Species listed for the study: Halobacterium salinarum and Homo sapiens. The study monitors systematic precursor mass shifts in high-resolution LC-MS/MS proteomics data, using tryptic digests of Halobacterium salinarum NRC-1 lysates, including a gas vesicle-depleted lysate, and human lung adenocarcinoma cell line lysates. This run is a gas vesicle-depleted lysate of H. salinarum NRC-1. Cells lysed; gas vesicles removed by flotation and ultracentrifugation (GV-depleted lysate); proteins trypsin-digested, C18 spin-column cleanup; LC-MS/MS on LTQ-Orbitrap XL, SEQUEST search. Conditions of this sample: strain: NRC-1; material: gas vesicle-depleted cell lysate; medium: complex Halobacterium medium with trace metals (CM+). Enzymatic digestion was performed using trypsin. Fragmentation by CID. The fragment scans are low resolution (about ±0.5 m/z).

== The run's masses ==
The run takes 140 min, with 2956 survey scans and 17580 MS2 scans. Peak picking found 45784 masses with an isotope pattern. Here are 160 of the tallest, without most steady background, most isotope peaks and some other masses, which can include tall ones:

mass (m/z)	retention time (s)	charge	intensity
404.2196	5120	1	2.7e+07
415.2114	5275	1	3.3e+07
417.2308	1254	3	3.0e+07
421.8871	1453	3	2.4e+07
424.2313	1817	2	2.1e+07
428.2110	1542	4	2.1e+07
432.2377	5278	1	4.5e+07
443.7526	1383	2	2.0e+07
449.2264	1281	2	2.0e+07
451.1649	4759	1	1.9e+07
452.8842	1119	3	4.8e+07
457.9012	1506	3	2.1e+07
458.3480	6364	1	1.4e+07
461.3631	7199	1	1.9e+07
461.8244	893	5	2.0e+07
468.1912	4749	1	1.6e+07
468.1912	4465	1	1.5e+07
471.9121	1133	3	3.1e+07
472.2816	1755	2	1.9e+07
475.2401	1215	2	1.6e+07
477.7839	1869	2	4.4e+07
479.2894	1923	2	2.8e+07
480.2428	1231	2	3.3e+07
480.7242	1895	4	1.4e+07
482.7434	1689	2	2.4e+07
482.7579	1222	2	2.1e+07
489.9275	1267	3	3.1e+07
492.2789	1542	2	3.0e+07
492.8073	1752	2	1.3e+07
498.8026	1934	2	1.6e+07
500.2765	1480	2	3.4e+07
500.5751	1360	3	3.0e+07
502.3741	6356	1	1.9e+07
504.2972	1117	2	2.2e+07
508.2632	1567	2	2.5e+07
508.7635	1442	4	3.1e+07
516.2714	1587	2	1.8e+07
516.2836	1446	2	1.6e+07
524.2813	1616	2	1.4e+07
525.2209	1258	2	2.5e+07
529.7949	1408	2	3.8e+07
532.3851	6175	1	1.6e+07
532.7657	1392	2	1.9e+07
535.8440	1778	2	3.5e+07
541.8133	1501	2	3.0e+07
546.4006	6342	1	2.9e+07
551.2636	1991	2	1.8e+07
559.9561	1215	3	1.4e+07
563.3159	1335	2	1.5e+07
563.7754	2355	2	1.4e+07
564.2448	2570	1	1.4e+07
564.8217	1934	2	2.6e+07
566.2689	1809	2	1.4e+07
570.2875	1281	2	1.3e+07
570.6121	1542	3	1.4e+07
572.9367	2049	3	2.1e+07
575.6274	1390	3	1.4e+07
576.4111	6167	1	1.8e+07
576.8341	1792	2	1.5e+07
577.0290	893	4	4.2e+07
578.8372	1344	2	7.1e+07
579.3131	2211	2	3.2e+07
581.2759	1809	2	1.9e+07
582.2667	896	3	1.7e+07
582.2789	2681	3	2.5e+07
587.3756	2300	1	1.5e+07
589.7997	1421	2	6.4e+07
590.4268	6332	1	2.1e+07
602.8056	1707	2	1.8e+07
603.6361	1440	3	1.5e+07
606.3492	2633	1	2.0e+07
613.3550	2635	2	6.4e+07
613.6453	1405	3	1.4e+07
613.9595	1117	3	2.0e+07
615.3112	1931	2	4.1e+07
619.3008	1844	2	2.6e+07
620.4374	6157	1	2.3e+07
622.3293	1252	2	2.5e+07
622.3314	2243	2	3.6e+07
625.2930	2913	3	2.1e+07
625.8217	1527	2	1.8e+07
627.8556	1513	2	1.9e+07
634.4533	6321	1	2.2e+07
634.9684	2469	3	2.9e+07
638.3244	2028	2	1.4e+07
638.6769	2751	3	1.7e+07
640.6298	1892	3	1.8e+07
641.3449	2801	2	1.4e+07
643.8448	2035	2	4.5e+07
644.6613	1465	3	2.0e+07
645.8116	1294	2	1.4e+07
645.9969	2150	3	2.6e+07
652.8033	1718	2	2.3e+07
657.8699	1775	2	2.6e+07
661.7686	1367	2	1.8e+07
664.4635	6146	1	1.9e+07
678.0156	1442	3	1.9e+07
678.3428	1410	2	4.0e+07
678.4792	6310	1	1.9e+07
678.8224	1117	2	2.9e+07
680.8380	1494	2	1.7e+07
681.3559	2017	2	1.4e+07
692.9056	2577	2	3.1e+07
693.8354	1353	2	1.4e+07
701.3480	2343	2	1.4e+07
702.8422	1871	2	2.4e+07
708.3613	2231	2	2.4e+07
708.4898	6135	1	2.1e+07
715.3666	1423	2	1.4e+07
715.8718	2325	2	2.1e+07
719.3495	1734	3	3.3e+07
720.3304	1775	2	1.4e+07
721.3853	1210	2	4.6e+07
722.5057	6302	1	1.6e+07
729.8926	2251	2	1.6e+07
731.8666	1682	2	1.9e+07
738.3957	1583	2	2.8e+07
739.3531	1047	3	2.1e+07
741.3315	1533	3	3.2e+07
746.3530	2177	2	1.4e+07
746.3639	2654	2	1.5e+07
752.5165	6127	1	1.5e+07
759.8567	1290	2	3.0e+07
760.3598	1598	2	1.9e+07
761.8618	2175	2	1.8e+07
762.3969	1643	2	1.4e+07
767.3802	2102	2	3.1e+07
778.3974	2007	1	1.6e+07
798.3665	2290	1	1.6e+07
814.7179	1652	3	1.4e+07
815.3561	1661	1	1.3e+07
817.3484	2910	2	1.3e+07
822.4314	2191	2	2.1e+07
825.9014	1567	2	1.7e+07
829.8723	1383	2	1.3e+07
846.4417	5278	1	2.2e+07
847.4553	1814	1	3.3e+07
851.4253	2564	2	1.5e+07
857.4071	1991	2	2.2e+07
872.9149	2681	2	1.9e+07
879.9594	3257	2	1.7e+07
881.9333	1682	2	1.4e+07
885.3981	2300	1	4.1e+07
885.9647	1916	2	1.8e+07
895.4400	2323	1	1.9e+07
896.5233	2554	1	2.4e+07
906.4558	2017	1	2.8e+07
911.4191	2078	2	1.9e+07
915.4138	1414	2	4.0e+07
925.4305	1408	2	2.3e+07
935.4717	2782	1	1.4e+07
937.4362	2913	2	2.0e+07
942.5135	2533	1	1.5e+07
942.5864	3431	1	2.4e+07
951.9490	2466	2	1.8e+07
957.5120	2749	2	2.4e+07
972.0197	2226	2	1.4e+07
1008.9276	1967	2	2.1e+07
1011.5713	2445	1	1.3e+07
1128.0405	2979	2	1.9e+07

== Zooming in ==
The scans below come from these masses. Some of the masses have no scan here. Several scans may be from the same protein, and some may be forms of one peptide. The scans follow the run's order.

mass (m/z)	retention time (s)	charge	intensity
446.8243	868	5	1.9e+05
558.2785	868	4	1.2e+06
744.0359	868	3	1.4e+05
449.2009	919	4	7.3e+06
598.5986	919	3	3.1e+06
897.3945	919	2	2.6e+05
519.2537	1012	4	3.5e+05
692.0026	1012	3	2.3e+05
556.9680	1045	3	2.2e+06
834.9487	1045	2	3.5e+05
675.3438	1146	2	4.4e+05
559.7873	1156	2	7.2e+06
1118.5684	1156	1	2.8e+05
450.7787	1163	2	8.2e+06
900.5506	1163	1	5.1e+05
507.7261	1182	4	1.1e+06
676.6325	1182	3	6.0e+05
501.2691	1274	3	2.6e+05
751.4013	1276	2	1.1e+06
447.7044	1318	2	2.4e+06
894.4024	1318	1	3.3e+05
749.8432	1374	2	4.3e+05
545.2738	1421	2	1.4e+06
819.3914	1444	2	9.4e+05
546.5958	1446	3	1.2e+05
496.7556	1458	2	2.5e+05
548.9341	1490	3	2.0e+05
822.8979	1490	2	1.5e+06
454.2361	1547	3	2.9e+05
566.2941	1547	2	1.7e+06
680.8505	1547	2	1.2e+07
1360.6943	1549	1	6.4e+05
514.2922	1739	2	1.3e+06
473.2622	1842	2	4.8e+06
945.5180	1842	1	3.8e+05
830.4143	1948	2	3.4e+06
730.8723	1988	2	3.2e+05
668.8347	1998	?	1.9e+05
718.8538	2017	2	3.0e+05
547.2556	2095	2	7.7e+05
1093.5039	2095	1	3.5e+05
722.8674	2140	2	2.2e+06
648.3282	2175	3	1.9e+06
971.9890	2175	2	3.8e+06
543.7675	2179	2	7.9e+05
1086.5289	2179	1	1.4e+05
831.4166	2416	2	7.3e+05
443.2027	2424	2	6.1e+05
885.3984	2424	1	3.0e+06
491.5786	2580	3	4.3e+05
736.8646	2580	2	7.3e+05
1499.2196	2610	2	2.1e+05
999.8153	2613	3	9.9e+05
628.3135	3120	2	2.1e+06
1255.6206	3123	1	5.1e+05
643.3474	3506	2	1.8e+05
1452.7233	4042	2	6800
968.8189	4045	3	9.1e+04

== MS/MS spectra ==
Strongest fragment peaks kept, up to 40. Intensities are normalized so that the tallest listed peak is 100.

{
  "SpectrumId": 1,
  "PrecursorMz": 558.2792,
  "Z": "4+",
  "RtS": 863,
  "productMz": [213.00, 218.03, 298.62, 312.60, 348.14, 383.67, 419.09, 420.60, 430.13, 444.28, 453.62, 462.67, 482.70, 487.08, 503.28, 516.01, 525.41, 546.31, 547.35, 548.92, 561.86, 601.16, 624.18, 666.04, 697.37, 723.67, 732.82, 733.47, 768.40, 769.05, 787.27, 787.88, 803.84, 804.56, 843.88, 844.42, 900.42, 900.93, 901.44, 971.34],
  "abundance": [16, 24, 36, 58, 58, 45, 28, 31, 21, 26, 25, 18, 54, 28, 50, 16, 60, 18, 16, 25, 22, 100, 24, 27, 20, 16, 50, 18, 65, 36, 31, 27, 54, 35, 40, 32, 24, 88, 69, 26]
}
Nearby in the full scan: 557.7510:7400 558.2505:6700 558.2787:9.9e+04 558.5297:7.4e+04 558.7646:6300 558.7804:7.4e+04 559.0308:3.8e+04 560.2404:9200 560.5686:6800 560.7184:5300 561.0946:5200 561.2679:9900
First choice: RDNTHAAASVVHADQLNPDAK [high, 99%]
Labelled peaks:
218.03  y2
312.60  b5²⁺
348.14  b6²⁺
383.67  b7²⁺
419.09  b8²⁺
420.60  b12³⁺
430.13  y4
444.28  b13³⁺
462.67  b9²⁺
482.70  b14³⁺
487.08  b4
503.28  b10-H2O²⁺
525.41  b15³⁺
561.86  b11²⁺
601.16  b17³⁺
624.18  b5
666.04  b13²⁺
697.37  y13²⁺
723.67  b14²⁺ or y14-H2O²⁺
732.82  y14²⁺
768.40  y15²⁺
787.27  b15²⁺
803.84  y16²⁺
843.88  b16²⁺
900.42  y8
900.93  b17²⁺
971.34  y9

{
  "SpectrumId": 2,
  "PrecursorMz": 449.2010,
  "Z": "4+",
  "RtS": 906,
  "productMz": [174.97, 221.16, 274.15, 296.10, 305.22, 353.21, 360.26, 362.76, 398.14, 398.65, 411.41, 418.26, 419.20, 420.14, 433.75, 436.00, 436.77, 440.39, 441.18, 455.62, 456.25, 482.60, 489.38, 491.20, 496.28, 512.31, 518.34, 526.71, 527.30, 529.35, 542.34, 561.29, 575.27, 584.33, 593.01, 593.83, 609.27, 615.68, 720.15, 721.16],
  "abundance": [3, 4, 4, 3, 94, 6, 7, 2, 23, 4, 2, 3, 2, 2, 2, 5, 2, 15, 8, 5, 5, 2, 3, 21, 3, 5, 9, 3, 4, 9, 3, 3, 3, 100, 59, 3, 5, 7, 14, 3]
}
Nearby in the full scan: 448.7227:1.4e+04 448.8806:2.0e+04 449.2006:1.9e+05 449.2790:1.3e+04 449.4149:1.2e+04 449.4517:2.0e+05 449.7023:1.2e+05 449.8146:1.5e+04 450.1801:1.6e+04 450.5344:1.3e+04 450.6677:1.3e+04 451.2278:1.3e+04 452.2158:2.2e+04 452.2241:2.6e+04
First choice: QLGHEGDFDADPAHER [high, 99%]
Labelled peaks:
174.97  y1
305.22  y5²⁺
398.14  y7²⁺
418.26  b4-H2O
491.20  b9-H2O²⁺
512.31  y4
518.34  y14³⁺
529.35  y9²⁺
584.33  b11-H2O²⁺
593.01  b11²⁺
609.27  y5
720.15  b7-NH3
721.16  b7-NH3+i

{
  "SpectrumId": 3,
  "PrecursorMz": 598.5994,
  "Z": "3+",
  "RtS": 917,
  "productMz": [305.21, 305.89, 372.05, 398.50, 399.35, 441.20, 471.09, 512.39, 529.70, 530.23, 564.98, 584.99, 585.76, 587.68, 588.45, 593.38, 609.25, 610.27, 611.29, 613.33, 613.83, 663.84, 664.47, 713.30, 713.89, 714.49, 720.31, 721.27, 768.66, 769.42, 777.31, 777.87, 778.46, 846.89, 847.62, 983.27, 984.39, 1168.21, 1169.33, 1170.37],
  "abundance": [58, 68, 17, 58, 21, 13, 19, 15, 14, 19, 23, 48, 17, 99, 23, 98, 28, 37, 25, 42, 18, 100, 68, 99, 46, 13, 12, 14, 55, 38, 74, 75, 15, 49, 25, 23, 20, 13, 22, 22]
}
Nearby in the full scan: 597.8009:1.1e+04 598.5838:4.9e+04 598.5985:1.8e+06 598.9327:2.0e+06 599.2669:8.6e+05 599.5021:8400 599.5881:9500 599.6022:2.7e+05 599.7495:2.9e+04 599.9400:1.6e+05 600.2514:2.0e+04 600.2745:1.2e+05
Same neutral mass as scan 2, in a different charge state and at about the same time. The peaks in common include scan 2's b11²⁺, y4, y5, y5²⁺, y7²⁺ and y9²⁺.
First choice: QLGHEGDFDADPAHER [fairly high, 90%]
Labelled peaks:
305.21  y5²⁺
398.50  y7²⁺
441.20  y3
512.39  y4
529.70  y9²⁺
593.38  b11²⁺
609.25  y5
720.31  b7-NH3
777.31  y14²⁺

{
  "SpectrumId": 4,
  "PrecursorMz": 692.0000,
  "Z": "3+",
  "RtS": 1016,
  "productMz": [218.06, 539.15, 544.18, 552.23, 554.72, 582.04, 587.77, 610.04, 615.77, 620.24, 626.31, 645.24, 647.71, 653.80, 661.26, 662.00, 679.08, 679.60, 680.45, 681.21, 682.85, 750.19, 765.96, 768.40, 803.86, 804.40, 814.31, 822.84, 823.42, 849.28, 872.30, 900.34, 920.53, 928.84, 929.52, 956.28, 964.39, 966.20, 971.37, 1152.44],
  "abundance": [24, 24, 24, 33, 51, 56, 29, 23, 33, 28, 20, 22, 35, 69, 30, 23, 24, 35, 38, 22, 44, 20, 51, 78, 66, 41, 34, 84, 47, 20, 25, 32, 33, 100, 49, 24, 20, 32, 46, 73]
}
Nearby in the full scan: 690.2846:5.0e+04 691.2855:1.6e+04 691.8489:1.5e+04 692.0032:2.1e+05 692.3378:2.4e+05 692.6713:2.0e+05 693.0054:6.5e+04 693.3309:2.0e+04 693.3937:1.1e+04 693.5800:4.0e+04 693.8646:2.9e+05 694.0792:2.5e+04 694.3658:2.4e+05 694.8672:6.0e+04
Compared with scan 1, the neutral mass is about 156.11 Da lighter. The peaks in common include that scan's y2, y8, y9 and y16²⁺. Moved by the same mass, divided by the ion's charge: that scan's b13²⁺ to 587.77 (b12²⁺ here), b16²⁺ to 765.96 (b15²⁺ here), b17²⁺ to 822.84 (b16²⁺ here).
First choice: DNTHAAASVVHADQLNPDAK [high, 99%]
Labelled peaks:
218.06  y2
539.15  b5
544.18  y5
552.23  b11²⁺
554.72  y10²⁺
582.04  y17³⁺
587.77  b12²⁺
610.04  b6
615.77  y18³⁺
653.80  y12²⁺ or y19³⁺
750.19  b8-H2O
765.96  b15²⁺
768.40  y15²⁺ or b8
803.86  y16²⁺
822.84  b16²⁺
849.28  b9-H2O
872.30  y17²⁺
900.34  y8
928.84  b18²⁺
964.39  b19²⁺
966.20  b10
971.37  y9

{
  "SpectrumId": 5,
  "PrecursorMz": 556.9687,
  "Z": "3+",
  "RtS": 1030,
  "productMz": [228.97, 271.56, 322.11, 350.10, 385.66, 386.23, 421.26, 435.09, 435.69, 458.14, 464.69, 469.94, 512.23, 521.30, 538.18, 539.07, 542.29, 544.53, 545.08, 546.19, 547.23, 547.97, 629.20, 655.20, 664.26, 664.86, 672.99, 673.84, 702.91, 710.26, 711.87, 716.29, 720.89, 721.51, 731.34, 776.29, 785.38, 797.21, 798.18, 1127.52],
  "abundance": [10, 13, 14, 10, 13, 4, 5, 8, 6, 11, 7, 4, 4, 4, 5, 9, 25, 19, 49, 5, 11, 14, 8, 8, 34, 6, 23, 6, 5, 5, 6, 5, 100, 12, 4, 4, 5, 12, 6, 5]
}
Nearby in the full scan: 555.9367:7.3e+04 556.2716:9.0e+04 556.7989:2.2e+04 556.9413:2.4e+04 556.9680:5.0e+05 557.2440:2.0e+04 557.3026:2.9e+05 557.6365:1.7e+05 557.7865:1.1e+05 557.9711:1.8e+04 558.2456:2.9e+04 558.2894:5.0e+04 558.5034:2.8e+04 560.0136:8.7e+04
First choice: VEIGTKPDISSPAQAR [fairly high, 90%]
Labelled peaks:
228.97  b2
271.56  y5²⁺
542.29  y5
629.20  y6
655.20  y13-H2O²⁺
664.26  y13²⁺
711.87  y14-H2O²⁺
716.29  y7
720.89  y14²⁺
776.29  y15-H2O²⁺
785.38  y15²⁺
1127.52  b11

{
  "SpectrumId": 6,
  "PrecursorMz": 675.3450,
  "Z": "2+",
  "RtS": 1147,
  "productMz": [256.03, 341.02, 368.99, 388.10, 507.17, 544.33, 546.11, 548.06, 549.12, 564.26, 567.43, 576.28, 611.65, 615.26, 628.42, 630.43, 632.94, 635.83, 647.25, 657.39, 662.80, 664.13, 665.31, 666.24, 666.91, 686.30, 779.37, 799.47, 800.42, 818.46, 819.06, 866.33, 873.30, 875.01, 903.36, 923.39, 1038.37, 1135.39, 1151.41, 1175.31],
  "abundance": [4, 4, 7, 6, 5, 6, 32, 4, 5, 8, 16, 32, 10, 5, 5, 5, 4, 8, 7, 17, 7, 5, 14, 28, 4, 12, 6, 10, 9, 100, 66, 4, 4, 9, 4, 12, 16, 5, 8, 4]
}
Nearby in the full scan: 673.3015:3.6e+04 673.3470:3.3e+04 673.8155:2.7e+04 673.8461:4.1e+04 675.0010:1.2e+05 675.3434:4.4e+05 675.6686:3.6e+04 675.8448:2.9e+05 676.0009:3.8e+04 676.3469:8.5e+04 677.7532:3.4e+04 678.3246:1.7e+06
First choice: VVIDGSNTGGFQR [high, 99%]
Labelled peaks:
507.17  y4
546.11  y5-H2O
564.26  y5
567.43  y11-H2O²⁺
576.28  y11²⁺
647.25  y6-H2O
657.39  a7
665.31  y6
666.24  precursor-H2O²⁺
779.37  y7
866.33  y8
923.39  y9
1038.37  y10
1151.41  y11

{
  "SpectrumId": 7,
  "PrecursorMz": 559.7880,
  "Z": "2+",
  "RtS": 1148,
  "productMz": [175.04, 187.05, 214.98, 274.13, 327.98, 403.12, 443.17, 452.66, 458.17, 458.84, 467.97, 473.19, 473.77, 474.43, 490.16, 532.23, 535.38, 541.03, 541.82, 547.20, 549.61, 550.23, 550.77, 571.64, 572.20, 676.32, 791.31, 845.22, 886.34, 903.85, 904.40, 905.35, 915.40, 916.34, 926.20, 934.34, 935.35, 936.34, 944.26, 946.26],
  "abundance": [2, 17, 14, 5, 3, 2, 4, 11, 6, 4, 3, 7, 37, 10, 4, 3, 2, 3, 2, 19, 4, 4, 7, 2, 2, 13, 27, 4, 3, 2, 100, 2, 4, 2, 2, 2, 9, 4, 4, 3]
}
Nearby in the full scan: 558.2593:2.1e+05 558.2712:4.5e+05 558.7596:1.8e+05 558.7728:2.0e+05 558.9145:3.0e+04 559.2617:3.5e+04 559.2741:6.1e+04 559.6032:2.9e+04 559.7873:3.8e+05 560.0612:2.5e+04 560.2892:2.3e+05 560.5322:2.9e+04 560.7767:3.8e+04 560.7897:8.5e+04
First choice: TILDEGSEVR [high, 99%]
Labelled peaks:
175.04  y1
187.05  a2
214.98  b2
274.13  y2
403.12  y3
443.17  b4
452.66  y8²⁺
473.19  y4-NH3
490.16  y4
547.20  y5
550.77  precursor-H2O²⁺
572.20  b5
676.32  y6
791.31  y7
845.22  b8
886.34  y8-H2O
904.40  y8
905.35  y8+i
944.26  b9

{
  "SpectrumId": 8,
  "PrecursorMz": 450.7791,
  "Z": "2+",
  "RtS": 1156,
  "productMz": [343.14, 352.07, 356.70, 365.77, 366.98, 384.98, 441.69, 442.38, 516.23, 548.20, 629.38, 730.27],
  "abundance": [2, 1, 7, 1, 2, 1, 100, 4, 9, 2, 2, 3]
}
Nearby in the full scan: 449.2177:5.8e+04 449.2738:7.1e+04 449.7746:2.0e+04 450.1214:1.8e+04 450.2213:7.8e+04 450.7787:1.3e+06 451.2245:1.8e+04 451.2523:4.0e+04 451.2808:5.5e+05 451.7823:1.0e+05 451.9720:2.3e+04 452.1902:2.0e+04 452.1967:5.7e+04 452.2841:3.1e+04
First choice: LGTIGVNVK [high, 99%]
Labelled peaks:
356.70  y7-H2O²⁺
366.98  b4-H2O
441.69  precursor-H2O²⁺
516.23  y5
730.27  y7

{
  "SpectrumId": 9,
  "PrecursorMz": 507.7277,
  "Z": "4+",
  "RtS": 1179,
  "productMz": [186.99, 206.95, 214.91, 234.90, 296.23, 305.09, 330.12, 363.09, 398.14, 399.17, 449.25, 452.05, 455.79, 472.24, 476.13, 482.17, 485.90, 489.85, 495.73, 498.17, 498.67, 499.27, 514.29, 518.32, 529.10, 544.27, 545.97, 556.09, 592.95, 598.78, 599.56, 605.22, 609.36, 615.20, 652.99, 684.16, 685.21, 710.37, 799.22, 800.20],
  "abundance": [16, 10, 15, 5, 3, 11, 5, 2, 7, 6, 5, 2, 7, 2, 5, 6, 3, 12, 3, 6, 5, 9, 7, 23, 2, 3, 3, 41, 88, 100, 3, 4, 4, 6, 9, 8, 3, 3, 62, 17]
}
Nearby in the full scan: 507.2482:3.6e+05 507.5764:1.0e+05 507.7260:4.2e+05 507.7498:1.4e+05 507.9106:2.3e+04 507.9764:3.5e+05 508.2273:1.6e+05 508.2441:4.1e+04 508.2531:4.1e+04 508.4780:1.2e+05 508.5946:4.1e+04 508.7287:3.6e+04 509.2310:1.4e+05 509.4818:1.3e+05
Against scan 2, the neutral mass is about 234.11 Da heavier. The peaks in common include scan 2's y5²⁺, y9²⁺ and y14³⁺. Shifted by that mass, divided by the ion's charge: that scan's b11²⁺ to 710.37 (b13²⁺ here).
First choice: AYQLGHEGDFDADPAHER [high, 99%]
Labelled peaks:
206.95  a2
234.90  b2
305.09  y5²⁺
363.09  b3
476.13  b4
499.27  y13³⁺
518.32  y14³⁺
529.10  y9²⁺
556.09  y15³⁺
598.78  y16³⁺
615.20  y11²⁺
652.99  b12²⁺ or y17³⁺
710.37  b13²⁺
799.22  b7
800.20  b7+i

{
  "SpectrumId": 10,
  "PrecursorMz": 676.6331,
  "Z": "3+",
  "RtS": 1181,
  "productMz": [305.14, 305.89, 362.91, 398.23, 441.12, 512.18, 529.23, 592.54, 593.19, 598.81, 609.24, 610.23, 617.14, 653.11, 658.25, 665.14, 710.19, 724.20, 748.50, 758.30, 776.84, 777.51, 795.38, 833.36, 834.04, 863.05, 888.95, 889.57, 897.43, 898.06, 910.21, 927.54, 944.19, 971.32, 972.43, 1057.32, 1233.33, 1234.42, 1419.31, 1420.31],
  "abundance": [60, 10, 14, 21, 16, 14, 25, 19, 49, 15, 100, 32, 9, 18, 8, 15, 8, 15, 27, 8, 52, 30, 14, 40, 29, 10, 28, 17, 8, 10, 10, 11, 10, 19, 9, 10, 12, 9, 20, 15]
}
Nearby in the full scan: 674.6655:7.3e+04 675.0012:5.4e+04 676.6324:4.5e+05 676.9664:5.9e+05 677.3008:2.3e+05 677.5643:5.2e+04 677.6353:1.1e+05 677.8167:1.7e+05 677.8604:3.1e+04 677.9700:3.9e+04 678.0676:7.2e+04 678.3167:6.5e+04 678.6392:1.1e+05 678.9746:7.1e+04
Same neutral mass as scan 9, in a different charge state and at about the same time. Shared peaks include scan 9's b13²⁺, y5²⁺, y9²⁺ and y16³⁺.
First choice: AYQLGHEGDFDADPAHER [high, 99%]
Labelled peaks:
305.14  y5²⁺
362.91  y6²⁺ or b3
398.23  y7²⁺
441.12  y3
512.18  y4
529.23  y9²⁺
598.81  y16³⁺
609.24  y5
610.23  y5+i
617.14  b11²⁺
710.19  b13²⁺
724.20  y6
748.50  y13²⁺
776.84  y14²⁺
795.38  y7
833.36  y15²⁺
863.05  b16²⁺
897.43  y16²⁺
910.21  y8
927.54  b17²⁺
971.32  b9
972.43  b9+i
1057.32  y9
1233.33  b11
1234.42  b11+i

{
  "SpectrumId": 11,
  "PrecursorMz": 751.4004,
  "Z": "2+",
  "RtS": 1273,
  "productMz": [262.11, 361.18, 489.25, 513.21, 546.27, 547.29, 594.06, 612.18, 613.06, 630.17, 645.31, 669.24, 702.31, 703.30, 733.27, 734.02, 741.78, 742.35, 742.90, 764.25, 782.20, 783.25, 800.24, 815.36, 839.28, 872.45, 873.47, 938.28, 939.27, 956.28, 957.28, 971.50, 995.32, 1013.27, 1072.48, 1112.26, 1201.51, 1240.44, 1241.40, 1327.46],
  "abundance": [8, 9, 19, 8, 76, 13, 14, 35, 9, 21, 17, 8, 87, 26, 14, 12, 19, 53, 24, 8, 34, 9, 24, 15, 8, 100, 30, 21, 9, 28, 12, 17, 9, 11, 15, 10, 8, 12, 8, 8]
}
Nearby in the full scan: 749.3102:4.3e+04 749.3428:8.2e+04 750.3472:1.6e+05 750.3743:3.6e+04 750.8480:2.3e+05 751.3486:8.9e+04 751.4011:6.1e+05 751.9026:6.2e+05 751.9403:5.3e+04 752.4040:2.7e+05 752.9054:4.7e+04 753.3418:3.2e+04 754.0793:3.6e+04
First choice: AAGTETVGLGVGQVSR [high, 99%]
Labelled peaks:
262.11  y2
361.18  y3
489.25  y4
513.21  b6-H2O
546.27  y5
547.29  y5+i
612.18  b7-H2O
613.06  b7-H2O+i
630.17  b7
645.31  y6
669.24  b8-H2O
702.31  y7
703.30  y7+i
742.35  precursor-H2O²⁺
800.24  b9
815.36  y8
839.28  b10-H2O
872.45  y9
873.47  y9+i
956.28  b11
957.28  b11+i
971.50  y10
1072.48  y11
1201.51  y12
1240.44  b14
1241.40  b14+i
1327.46  b15

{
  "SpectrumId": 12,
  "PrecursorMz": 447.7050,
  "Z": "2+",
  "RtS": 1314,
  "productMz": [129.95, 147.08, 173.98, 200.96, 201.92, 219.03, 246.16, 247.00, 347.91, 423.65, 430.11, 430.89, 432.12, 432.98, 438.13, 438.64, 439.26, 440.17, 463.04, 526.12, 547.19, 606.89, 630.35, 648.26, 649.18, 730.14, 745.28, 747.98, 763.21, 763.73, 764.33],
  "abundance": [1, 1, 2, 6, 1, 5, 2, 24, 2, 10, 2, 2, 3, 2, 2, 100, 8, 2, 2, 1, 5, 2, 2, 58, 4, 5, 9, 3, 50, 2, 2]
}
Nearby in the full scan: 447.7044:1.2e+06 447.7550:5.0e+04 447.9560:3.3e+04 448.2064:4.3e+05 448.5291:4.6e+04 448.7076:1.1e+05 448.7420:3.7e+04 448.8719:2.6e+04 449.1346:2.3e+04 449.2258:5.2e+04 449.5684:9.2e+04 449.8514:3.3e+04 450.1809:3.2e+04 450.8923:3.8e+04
First choice: MDTDWVK [high, 99%]
Labelled peaks:
219.03  a2
247.00  b2
347.91  b3
432.12  y3
438.64  precursor-H2O²⁺
463.04  b4
547.19  y4
630.35  y5-H2O
648.26  y5
730.14  b6-H2O
745.28  y6-H2O
763.21  y6

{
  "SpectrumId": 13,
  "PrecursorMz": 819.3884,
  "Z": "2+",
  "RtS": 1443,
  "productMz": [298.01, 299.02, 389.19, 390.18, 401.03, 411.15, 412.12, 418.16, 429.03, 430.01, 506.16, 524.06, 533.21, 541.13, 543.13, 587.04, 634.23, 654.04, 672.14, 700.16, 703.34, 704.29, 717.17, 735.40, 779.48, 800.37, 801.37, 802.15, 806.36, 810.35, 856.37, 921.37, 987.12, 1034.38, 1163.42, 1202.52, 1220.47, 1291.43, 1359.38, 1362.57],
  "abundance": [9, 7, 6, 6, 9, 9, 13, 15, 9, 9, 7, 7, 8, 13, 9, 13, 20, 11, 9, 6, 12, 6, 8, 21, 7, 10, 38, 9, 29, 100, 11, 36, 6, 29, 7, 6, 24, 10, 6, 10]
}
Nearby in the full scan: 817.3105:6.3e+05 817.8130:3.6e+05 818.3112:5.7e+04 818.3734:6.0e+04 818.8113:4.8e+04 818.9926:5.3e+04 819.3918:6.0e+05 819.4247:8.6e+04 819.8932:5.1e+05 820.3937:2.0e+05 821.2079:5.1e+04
First choice: QFAAGELDATTDGVSR [high, 99%]
Labelled peaks:
401.03  b4-NH3
418.16  b4 or y4
533.21  y5
587.04  b6-NH3
634.23  y6
700.16  b7-NH3
735.40  y7
806.36  y8
810.35  precursor-H2O²⁺
921.37  y9
1034.38  y10
1163.42  y11
1220.47  y12 or b12
1291.43  y13
1362.57  y14

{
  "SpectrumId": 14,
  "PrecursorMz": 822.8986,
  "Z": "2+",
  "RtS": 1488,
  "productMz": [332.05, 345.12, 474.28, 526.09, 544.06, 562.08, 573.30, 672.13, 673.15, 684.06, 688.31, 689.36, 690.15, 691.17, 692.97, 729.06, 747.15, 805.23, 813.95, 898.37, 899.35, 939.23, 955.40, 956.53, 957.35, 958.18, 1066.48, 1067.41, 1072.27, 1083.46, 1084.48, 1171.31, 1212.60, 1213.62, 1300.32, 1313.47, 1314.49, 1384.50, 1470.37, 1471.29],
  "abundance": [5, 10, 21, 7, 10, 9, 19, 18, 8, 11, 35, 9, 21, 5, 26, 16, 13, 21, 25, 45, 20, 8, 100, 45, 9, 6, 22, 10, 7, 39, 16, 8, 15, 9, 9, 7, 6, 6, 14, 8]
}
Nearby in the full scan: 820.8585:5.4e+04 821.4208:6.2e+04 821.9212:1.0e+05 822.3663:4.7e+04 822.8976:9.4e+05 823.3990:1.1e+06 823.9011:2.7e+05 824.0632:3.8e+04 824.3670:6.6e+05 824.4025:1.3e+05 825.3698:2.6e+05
First choice: MEATEQGPIDVEAVR [high, 99%]
Labelled peaks:
332.05  b3
345.12  y3
474.28  y4
544.06  b5-H2O
562.08  b5
573.30  y5
672.13  b6-H2O
688.31  y6
689.36  y6+i
690.15  b6
691.17  b6+i
692.97  y13²⁺
747.15  b7
813.95  precursor-H2O²⁺
898.37  y8
899.35  y8+i
939.23  b9-H2O
955.40  y9
956.53  y9+i
957.35  b9
958.18  b9+i
1066.48  y10-NH3
1067.41  y10-NH3+i
1072.27  b10
1083.46  y10
1084.48  y10+i
1171.31  b11
1212.60  y11
1213.62  y11+i
1300.32  b12
1313.47  y12
1314.49  y12+i
1384.50  y13

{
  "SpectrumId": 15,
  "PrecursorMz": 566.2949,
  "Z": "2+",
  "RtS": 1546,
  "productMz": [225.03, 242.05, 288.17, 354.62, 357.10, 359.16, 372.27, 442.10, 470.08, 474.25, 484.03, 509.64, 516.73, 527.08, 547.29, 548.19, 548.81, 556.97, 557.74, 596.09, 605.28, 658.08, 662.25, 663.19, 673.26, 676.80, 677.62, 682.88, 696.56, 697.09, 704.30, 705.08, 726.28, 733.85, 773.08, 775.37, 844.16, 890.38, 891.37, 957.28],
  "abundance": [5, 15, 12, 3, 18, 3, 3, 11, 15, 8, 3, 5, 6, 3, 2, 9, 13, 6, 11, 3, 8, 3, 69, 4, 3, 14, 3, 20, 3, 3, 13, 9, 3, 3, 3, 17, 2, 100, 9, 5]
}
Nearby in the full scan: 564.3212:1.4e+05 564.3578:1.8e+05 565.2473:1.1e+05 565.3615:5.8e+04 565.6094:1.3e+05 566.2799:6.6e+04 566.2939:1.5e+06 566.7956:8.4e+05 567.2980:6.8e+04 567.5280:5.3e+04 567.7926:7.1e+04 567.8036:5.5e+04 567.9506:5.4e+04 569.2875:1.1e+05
First choice: LQDIGMDAIR [high, 99%]
Labelled peaks:
225.03  b2-NH3
242.05  b2
288.17  y2
357.10  b3
359.16  y3
442.10  a4
470.08  b4
474.25  y4
509.64  y9²⁺
527.08  b5
605.28  y5
662.25  y6
663.19  y6+i
775.37  y7
890.38  y8
891.37  y8+i
957.28  b9

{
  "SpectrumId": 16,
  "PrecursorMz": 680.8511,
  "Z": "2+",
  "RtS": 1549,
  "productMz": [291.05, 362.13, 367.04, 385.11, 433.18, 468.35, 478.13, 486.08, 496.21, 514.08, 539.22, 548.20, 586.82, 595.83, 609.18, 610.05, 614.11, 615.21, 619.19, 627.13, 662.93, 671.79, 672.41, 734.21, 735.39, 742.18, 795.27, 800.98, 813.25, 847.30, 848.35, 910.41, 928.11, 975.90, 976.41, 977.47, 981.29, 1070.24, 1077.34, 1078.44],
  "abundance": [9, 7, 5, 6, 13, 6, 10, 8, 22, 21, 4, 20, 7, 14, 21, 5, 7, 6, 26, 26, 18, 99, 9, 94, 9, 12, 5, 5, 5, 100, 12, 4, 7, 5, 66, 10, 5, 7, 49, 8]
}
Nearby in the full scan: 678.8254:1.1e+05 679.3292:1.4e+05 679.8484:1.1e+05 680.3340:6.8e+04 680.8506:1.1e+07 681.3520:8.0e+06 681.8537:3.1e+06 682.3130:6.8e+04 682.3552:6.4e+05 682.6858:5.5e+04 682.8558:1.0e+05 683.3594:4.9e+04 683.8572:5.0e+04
First choice: LGLTEIDADAAGSK [high, 99%]
Labelled peaks:
291.05  y3
362.13  y4
367.04  b4-H2O
385.11  b4
433.18  y5
486.08  a5
496.21  b5-H2O
514.08  b5
539.22  y11²⁺
548.20  y6
586.82  y12-H2O²⁺
595.83  y12²⁺
609.18  b6-H2O
610.05  b6-H2O+i
619.19  y7
627.13  b6
671.79  precursor-H2O²⁺
734.21  y8
735.39  y8+i
742.18  b7
795.27  b8-H2O
813.25  b8
847.30  y9
848.35  y9+i
910.41  b9-H2O
976.41  y10
977.47  y10+i
981.29  b10-H2O
1070.24  b11
1077.34  y11
1078.44  y11+i

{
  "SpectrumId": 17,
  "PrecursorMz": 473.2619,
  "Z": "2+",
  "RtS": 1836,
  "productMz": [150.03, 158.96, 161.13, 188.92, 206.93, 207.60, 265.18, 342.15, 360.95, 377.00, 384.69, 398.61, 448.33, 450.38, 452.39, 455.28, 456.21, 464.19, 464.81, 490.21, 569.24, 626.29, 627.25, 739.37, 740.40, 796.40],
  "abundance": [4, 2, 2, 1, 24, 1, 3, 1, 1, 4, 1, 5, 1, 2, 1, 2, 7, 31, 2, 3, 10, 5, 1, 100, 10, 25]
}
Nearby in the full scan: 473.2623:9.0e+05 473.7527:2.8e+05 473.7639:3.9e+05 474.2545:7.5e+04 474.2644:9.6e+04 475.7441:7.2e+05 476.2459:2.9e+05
First choice: RLGELGIGM [high, 99%]
Labelled peaks:
150.03  y1
206.93  y2
377.00  y4
398.61  b8²⁺
456.21  b4
464.19  precursor-H2O²⁺
490.21  y5
569.24  b5
626.29  b6
627.25  b6+i
739.37  b7
740.40  b7+i
796.40  b8

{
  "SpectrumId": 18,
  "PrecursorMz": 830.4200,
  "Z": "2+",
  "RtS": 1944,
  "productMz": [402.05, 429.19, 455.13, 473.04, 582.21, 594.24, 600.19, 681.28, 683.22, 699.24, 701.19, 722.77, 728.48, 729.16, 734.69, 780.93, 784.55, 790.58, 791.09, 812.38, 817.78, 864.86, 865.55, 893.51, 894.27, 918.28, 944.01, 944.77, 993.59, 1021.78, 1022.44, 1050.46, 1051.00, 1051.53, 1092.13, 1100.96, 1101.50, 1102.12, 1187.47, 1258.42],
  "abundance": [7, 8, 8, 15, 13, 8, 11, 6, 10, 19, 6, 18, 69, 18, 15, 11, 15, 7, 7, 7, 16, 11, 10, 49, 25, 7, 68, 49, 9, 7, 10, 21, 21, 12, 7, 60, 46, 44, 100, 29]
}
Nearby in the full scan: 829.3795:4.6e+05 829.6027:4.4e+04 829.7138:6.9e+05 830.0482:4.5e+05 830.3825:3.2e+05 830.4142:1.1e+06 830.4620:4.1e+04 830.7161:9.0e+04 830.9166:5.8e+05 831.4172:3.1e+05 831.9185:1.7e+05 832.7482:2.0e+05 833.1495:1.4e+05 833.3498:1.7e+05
First choice: none found

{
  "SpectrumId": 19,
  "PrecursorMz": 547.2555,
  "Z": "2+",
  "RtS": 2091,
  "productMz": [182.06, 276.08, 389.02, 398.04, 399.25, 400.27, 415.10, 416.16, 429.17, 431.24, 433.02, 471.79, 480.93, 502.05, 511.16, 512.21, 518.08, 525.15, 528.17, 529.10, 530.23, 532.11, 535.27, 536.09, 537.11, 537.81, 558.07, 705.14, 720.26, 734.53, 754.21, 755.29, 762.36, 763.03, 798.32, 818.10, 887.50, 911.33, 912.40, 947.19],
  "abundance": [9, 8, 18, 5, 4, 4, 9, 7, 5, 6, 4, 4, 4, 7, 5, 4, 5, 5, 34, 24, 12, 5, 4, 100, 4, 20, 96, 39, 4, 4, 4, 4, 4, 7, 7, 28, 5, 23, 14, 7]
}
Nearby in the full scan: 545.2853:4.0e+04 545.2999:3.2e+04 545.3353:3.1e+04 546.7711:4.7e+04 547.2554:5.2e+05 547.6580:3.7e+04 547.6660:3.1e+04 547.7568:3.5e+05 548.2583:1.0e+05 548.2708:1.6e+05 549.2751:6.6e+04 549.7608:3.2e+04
First choice: ADELEFIEQ [fairly high, 95%]
Labelled peaks:
276.08  y2
389.02  y3
429.17  b4
518.08  y4-H2O
536.09  y4
537.11  y4+i
537.81  precursor-H2O²⁺
558.07  b5
705.14  b6
818.10  b7
947.19  b8

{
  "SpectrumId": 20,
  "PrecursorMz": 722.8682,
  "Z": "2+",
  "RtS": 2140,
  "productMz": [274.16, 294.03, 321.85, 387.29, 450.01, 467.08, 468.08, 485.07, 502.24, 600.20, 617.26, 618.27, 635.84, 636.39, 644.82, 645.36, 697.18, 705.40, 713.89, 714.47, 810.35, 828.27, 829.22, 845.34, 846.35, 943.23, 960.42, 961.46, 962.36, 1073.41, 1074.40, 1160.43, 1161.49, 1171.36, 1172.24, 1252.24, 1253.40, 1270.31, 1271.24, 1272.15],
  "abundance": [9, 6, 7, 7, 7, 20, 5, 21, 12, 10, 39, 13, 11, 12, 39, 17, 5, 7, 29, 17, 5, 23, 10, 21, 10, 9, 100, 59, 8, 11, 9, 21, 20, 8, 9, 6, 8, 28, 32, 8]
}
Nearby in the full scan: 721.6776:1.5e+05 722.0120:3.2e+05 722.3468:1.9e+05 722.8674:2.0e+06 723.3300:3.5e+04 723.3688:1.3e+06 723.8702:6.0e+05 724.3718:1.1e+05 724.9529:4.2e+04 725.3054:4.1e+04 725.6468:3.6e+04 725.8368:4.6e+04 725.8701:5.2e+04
First choice: GVQSLDDIDDLVR [high, 99%]
Labelled peaks:
274.16  y2
387.29  y3
467.08  b5-H2O
485.07  b5
502.24  y4
600.20  b6
617.26  y5
618.27  y5+i
644.82  y11²⁺
697.18  b7-H2O
713.89  precursor-H2O²⁺
810.35  b8-H2O
828.27  b8
829.22  b8+i
845.34  y7
846.35  y7+i
943.23  b9
960.42  y8
961.46  y8+i
1073.41  y9
1074.40  y9+i
1160.43  y10
1161.49  y10+i
1171.36  b11
1252.24  b12-H2O
1253.40  b12-NH3
1270.31  b12

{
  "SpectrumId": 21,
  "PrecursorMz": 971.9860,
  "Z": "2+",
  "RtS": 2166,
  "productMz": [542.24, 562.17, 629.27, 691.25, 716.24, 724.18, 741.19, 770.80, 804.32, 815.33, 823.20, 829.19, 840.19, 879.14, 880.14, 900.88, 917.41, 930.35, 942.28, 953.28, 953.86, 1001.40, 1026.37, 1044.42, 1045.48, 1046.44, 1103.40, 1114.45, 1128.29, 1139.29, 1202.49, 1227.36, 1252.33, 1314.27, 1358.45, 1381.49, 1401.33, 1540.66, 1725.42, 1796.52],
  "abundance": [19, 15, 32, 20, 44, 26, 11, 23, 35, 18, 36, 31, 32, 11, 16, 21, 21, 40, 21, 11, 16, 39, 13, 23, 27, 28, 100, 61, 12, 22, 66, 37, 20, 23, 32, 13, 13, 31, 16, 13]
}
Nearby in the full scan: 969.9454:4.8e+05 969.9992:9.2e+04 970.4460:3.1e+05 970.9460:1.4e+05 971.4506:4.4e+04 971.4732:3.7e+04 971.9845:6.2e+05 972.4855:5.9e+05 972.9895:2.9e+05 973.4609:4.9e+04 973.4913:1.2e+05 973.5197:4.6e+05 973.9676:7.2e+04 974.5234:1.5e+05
First choice: AAAQNEGVVGEILETDAGAK [high, 99%]
Labelled peaks:
562.17  y6
691.25  y7
724.18  b8-NH3
741.19  b8
804.32  y8
823.20  b9-NH3
840.19  b9
900.88  y18²⁺
917.41  y9
1026.37  b11
1046.44  y10
1103.40  y11
1202.49  y12
1358.45  y14
1381.49  b14

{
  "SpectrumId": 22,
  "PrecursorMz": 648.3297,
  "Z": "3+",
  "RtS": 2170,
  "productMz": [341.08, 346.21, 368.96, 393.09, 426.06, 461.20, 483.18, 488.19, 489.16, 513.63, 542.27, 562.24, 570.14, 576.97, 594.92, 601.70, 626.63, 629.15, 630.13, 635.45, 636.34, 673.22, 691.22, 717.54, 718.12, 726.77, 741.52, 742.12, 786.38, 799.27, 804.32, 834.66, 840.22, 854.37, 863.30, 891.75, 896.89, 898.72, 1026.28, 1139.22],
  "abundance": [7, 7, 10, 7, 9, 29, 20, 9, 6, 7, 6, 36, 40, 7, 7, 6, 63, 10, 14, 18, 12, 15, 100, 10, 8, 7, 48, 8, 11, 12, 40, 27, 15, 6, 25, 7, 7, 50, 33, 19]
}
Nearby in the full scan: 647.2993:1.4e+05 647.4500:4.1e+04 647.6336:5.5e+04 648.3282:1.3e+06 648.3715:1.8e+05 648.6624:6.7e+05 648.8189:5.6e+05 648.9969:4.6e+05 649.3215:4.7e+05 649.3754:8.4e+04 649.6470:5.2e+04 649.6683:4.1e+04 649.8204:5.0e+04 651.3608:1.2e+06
Same neutral mass as scan 21, at another charge and at about the same time. Recurring here: that scan's b9, b11, y6, y7 and y8.
First choice: AAAQNEGVVGEILETDAGAK [fairly high, 90%]
Labelled peaks:
461.20  y5
513.63  b11²⁺
562.24  y6
570.14  b12²⁺
601.70  y12²⁺
626.63  b13²⁺
673.22  y7-H2O
691.22  y7
742.12  b15²⁺
786.38  y8-H2O
799.27  b16²⁺
804.32  y8
834.66  b17²⁺
840.22  b9
854.37  b18-H2O²⁺
863.30  b18²⁺
898.72  b19²⁺
1026.28  b11

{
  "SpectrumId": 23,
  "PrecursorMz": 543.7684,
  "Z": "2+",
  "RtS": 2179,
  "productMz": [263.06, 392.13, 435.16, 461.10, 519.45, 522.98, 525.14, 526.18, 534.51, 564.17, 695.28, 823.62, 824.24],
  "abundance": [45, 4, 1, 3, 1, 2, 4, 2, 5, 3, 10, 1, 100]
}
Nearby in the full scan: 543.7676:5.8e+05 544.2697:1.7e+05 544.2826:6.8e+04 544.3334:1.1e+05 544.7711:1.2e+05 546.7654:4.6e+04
First choice: HLLAEMEPF [high, 99%]
Labelled peaks:
263.06  y2
392.13  y3
435.16  b4
461.10  b8²⁺
522.98  y4
564.17  b5
695.28  b6
824.24  b7

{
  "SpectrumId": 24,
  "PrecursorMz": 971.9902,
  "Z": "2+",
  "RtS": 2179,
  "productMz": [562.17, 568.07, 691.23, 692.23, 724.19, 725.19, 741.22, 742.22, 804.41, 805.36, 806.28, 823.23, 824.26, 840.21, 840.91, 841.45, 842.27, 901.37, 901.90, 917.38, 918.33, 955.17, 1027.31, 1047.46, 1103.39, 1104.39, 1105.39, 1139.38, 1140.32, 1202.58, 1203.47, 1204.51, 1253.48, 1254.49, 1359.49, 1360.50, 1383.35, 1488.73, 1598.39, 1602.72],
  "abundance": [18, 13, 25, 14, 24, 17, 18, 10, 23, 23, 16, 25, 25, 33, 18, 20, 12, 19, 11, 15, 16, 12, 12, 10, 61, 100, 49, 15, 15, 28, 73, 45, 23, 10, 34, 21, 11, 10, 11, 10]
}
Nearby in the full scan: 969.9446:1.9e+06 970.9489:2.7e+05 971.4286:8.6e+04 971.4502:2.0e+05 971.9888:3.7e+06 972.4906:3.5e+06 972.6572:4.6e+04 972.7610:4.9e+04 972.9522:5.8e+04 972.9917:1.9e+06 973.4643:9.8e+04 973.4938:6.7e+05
The same neutral mass as scan 22, at another charge and at about the same time. Recurring here: that scan's b9, y6, y7 and y8.
First choice: AAAQNEGVVGEILETDAGAK [fairly high, 90%]
Labelled peaks:
562.17  y6
568.07  b6-NH3
691.23  y7
692.23  y7+i
724.19  b8-NH3
741.22  b8
742.22  b8+i
804.41  y8
823.23  b9-NH3
840.21  b9
917.38  y9
1103.39  y11
1139.38  b12
1202.58  y12

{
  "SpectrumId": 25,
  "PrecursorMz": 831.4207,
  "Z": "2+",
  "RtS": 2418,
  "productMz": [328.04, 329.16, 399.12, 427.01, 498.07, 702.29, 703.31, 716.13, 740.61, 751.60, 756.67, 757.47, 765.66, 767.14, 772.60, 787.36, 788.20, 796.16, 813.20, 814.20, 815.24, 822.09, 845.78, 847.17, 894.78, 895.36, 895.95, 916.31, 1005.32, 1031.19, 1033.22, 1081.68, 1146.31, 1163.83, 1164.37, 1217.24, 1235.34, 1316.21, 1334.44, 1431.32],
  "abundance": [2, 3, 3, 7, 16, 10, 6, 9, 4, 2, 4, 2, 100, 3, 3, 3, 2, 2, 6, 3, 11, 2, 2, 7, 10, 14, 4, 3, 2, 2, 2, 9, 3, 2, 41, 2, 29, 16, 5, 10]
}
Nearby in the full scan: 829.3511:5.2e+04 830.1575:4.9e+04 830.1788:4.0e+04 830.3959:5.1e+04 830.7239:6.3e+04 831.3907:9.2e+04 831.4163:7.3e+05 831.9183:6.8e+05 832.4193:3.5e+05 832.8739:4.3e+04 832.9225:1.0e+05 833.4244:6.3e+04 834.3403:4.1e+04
First choice: EVVVAPGYTDDAVDVL [high, 99%]
Labelled peaks:
399.12  a4
498.07  b5
815.24  b8
847.17  y8
916.31  b9
1031.19  b10
1164.37  y11
1235.34  y12
1334.44  y13
1431.32  b14

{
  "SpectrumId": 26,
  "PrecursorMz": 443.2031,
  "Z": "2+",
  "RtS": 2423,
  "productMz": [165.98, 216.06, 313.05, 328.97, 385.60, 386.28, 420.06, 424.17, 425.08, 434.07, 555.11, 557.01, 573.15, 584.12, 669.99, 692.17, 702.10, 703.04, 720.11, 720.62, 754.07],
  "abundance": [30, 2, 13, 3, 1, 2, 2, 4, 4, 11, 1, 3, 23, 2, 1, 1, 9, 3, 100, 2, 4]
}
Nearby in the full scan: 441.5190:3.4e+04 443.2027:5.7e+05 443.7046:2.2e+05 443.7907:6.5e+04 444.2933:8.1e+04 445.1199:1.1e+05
First choice: SQIDEFF [fairly high, 95%]
Labelled peaks:
165.98  y1
216.06  b2
313.05  y2
328.97  b3
424.17  y3-H2O
425.08  y3-NH3
434.07  precursor-H2O²⁺
555.11  b5-H2O
557.01  y4
573.15  b5
702.10  b6-H2O
703.04  b6-H2O+i
720.11  b6

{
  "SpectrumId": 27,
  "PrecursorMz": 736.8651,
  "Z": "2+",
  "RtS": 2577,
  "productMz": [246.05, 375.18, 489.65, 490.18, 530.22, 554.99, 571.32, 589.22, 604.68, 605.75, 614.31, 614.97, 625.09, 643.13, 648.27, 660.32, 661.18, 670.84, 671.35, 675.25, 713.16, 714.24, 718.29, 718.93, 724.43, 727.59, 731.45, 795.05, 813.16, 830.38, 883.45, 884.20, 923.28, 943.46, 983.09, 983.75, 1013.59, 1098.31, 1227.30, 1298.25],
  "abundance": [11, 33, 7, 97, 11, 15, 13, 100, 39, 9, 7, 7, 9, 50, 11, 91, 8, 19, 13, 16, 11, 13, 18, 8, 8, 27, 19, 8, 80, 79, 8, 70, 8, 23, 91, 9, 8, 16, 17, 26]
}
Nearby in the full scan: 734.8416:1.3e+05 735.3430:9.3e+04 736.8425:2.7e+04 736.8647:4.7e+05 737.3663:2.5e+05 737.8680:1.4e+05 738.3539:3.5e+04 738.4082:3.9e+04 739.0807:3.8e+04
First choice: DEVDALVAAVDEAR [high, 99%]
Labelled peaks:
246.05  y2
375.18  y3
490.18  y4
530.22  b5
571.32  y5-H2O
589.22  y5
614.97  y12²⁺
625.09  b6-H2O
643.13  b6
660.32  y6
661.18  y6+i
713.16  y7-H2O
714.24  y7-NH3 or a7
724.43  b7-H2O
727.59  precursor-H2O²⁺
731.45  y7
813.16  b8
830.38  y8
884.20  b9
943.46  y9
1098.31  b11
1227.30  b12

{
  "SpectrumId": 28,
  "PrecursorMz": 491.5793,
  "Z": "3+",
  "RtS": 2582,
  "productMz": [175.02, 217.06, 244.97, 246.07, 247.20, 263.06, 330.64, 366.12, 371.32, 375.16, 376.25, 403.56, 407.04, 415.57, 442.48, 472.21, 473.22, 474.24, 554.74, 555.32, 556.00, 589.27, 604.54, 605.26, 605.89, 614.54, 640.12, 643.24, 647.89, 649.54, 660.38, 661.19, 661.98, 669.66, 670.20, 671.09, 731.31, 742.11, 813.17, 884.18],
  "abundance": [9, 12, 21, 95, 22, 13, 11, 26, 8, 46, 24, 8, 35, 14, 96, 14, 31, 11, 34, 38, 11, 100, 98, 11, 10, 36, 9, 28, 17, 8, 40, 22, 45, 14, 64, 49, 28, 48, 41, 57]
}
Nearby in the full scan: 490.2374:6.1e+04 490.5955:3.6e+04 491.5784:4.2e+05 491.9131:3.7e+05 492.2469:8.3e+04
The same neutral mass as scan 27, in a different charge state and at about the same time. Recurring here: scan 27's b6, y2, y3, y5, y6 and y7.
First choice: DEVDALVAAVDEAR [high, 99%]
Labelled peaks:
175.02  y1
217.06  a2
244.97  b2
246.07  y2
330.64  y6²⁺
366.12  y7²⁺
375.16  y3
407.04  b8²⁺
415.57  y8²⁺
442.48  b9²⁺
472.21  y9²⁺
589.27  y5
605.26  b12-H2O²⁺
614.54  b12²⁺ or y12²⁺
643.24  b6
660.38  y6
661.19  y6+i
731.31  y7

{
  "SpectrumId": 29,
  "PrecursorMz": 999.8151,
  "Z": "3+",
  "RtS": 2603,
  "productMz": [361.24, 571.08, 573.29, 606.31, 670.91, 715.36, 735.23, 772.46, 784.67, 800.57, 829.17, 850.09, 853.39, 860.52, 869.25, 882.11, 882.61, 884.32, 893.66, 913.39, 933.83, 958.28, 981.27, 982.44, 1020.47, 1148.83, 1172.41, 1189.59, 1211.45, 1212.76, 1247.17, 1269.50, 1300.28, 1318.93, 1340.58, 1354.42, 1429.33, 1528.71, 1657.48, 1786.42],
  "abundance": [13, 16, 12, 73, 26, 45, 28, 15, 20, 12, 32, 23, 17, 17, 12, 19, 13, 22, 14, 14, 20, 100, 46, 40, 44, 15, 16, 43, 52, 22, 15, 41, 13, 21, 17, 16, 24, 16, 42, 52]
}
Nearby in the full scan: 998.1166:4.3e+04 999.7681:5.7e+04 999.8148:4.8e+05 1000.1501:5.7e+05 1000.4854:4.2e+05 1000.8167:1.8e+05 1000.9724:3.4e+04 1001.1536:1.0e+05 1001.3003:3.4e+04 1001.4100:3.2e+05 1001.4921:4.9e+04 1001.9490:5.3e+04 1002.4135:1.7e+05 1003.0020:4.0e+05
First choice: FDLEDPQIDVQEVEEPDLNAQIVADR [fairly high, 90%]
Labelled peaks:
361.24  y3
573.29  y5
606.31  y11²⁺
670.91  y12²⁺
715.36  b12²⁺
735.23  y13²⁺
772.46  y7
784.67  y14²⁺
829.17  b14²⁺
869.25  y8-NH3
893.66  b15²⁺
913.39  y16²⁺
958.28  b8
1020.47  y18²⁺
1148.83  b20²⁺
1172.41  b10
1189.59  y21²⁺
1211.45  y11
1212.76  b21²⁺
1247.17  y22²⁺
1269.50  b22²⁺
1300.28  b11
1318.93  b23²⁺
1340.58  y12
1354.42  b24²⁺
1429.33  b12
1528.71  b13
1657.48  b14
1786.42  b15

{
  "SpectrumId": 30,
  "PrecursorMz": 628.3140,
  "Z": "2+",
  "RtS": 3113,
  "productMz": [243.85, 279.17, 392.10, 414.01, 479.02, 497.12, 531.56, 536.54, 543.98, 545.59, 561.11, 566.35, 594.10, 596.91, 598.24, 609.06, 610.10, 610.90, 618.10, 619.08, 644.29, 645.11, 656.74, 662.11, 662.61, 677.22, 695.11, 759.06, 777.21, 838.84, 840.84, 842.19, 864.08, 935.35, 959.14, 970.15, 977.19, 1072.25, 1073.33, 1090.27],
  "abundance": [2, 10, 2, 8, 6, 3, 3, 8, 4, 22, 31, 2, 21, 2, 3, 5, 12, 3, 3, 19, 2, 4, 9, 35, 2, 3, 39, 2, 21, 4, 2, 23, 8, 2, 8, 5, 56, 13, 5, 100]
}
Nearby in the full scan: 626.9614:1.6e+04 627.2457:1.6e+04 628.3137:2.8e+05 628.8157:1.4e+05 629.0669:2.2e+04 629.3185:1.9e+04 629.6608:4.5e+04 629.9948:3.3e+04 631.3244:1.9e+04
First choice: GIDQFTDSILF [high, 99%]
Labelled peaks:
392.10  y3
414.01  b4
479.02  y4
543.98  b5-NH3
561.11  b5
594.10  y5
619.08  precursor-H2O²⁺
645.11  b6-NH3
662.11  b6
677.22  y6-H2O
695.11  y6
759.06  b7-H2O
777.21  b7
842.19  y7
864.08  b8
959.14  b9-H2O
970.15  y8
977.19  b9
1072.25  b10-H2O
1090.27  b10

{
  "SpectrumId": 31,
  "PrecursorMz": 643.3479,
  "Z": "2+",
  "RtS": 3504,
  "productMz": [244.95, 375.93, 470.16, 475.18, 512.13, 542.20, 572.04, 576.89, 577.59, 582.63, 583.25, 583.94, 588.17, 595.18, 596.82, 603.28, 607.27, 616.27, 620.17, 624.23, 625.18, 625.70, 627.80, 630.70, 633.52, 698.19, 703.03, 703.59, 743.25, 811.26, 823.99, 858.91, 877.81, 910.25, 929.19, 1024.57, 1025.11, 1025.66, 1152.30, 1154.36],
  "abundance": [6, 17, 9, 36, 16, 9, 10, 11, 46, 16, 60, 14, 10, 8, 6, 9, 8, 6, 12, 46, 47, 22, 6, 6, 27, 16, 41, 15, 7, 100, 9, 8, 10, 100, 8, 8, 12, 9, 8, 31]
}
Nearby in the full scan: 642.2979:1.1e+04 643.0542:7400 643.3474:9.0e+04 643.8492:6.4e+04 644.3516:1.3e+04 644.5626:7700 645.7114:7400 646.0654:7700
First choice: QVELLDIVDEL [high, 99%]
Labelled peaks:
375.93  y3
470.16  b4
475.18  y4
583.25  b5
588.17  y5
698.19  b6
703.03  y6
811.26  b7
910.25  b8
929.19  y8
1154.36  b10

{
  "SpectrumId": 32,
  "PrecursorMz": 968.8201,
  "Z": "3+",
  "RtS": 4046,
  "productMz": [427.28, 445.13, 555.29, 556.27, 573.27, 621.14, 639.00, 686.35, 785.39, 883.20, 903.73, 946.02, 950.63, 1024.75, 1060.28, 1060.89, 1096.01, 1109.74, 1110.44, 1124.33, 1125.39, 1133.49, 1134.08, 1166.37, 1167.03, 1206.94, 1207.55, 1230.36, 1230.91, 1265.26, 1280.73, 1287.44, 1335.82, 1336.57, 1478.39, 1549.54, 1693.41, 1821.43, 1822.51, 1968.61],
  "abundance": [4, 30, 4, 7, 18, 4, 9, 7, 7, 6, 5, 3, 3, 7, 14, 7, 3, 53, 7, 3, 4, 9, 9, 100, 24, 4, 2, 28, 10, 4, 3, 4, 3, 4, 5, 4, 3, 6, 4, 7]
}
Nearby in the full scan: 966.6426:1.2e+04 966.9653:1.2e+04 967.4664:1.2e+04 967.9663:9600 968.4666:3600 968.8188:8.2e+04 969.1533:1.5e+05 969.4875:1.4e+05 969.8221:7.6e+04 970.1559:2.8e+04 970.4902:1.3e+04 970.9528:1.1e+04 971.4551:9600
First choice: ASDAFFPFPDGIAAAAEAGIEAVIQPGGSK [fairly high, 90%]
Labelled peaks:
427.28  y5-H2O
445.13  y5
555.29  y6-H2O
556.27  y6-NH3
573.27  y6
621.14  b6-H2O
639.00  b6
686.35  y7
785.39  y8
883.20  b8
903.73  b19²⁺
1024.75  b21²⁺
1060.28  b22²⁺
1109.74  b23²⁺
1133.49  y24²⁺
1166.37  b24²⁺
1206.94  y25²⁺
1230.36  b25²⁺
1280.73  y26²⁺
1336.57  b13
1549.54  b16

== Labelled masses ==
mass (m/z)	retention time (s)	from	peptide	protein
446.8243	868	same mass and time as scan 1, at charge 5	RDNTHAAASVVHADQLNPDAK	purH
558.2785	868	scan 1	RDNTHAAASVVHADQLNPDAK	purH
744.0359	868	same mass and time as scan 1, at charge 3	RDNTHAAASVVHADQLNPDAK	purH
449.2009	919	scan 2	QLGHEGDFDADPAHER	pepB3
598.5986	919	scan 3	QLGHEGDFDADPAHER	pepB3
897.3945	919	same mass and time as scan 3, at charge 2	QLGHEGDFDADPAHER	pepB3
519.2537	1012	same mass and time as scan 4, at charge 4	DNTHAAASVVHADQLNPDAK	purH
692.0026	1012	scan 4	DNTHAAASVVHADQLNPDAK	purH
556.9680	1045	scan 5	VEIGTKPDISSPAQAR	gatE
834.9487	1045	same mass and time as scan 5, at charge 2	VEIGTKPDISSPAQAR	gatE
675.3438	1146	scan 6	VVIDGSNTGGFQR	gatE
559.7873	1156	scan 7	TILDEGSEVR	pepB3
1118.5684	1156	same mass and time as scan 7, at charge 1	TILDEGSEVR	pepB3
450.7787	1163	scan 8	LGTIGVNVK	rps3
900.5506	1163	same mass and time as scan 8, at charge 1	LGTIGVNVK	rps3
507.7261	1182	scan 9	AYQLGHEGDFDADPAHER	pepB3
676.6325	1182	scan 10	AYQLGHEGDFDADPAHER	pepB3
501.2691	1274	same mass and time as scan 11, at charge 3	AAGTETVGLGVGQVSR	purH
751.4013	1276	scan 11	AAGTETVGLGVGQVSR	purH
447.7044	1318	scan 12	MDTDWVK	pepB3
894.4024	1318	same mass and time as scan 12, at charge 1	MDTDWVK	pepB3
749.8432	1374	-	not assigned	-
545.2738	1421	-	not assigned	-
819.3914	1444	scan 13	QFAAGELDATTDGVSR	purH
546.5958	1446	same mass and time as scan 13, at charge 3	QFAAGELDATTDGVSR	purH
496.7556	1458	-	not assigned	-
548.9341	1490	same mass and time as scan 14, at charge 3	MEATEQGPIDVEAVR	csd
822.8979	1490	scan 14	MEATEQGPIDVEAVR	csd
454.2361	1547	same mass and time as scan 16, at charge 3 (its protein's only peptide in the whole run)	LGLTEIDADAAGSK	rps4e (rests on one peptide)
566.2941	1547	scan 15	LQDIGMDAIR	csd
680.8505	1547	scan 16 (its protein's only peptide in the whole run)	LGLTEIDADAAGSK	rps4e (rests on one peptide)
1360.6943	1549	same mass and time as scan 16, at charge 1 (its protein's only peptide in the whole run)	LGLTEIDADAAGSK	rps4e (rests on one peptide)
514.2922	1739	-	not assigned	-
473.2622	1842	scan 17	RLGELGIGM	pepB3
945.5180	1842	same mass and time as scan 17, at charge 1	RLGELGIGM	pepB3
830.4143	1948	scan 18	not assigned	-
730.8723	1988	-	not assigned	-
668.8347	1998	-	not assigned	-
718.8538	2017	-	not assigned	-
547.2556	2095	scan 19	ADELEFIEQ	rps3
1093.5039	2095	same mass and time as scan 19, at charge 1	ADELEFIEQ	rps3
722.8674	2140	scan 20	GVQSLDDIDDLVR	gatE
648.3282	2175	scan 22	AAAQNEGVVGEILETDAGAK	pepB3
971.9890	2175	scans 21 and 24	AAAQNEGVVGEILETDAGAK	pepB3
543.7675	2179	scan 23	HLLAEMEPF	csd
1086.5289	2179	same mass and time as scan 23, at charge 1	HLLAEMEPF	csd
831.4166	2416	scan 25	EVVVAPGYTDDAVDVL	purH
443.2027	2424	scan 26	SQIDEFF	rps3
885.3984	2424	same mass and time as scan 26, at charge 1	SQIDEFF	rps3
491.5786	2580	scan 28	DEVDALVAAVDEAR	csd
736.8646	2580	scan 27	DEVDALVAAVDEAR	csd
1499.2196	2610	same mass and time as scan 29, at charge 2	FDLEDPQIDVQEVEEPDLNAQIVADR	rps3
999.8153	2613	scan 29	FDLEDPQIDVQEVEEPDLNAQIVADR	rps3
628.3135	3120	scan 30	GIDQFTDSILF	pepB3
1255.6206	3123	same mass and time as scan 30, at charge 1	GIDQFTDSILF	pepB3
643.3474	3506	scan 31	QVELLDIVDEL	gatE
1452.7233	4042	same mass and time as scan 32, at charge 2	ASDAFFPFPDGIAAAAEAGIEAVIQPGGSK	purH
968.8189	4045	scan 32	ASDAFFPFPDGIAAAAEAGIEAVIQPGGSK	purH

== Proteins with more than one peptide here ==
- Scans 1, 4, 11, 13, 25 and 32: 6 peptides of Phosphoribosylaminoimidazole-succinocarboxamide formyltransferase (purH, Q9HS43). These scans cover residues 249-264, 301-321, 404-419, 498-513 and 539-568 of its 595 residues.
- Scans 2, 3, 7, 9, 10, 12, 17, 21, 22, 24 and 30: 7 peptides of Aminopeptidase (Homolog to leucyl aminopeptidase/ aminopeptidase T) (pepB3, Q9HMH0). These scans cover residues 63-80, 124-130, 173-182, 258-286 and 289-299 of its 367 residues.
- Scans 5, 6, 20 and 31: 4 peptides of Glutamyl-tRNA(Gln) amidotransferase subunit E (gatE, Q9HQ32). These scans cover residues 123-135, 186-201, 242-254 and 260-270 of its 622 residues.
- Scans 8, 19, 26 and 29: 4 peptides of Small ribosomal subunit protein uS3 (rps3, P15009). These scans cover residues 2-10, 15-21, 73-98 and 173-181 of its 302 residues.
- Scans 14, 15, 23, 27 and 28: 4 peptides of Probable cysteine desulfurase (csd, Q9HMM6). These scans cover residues 1-15, 248-256, 300-309 and 397-410 of its 415 residues.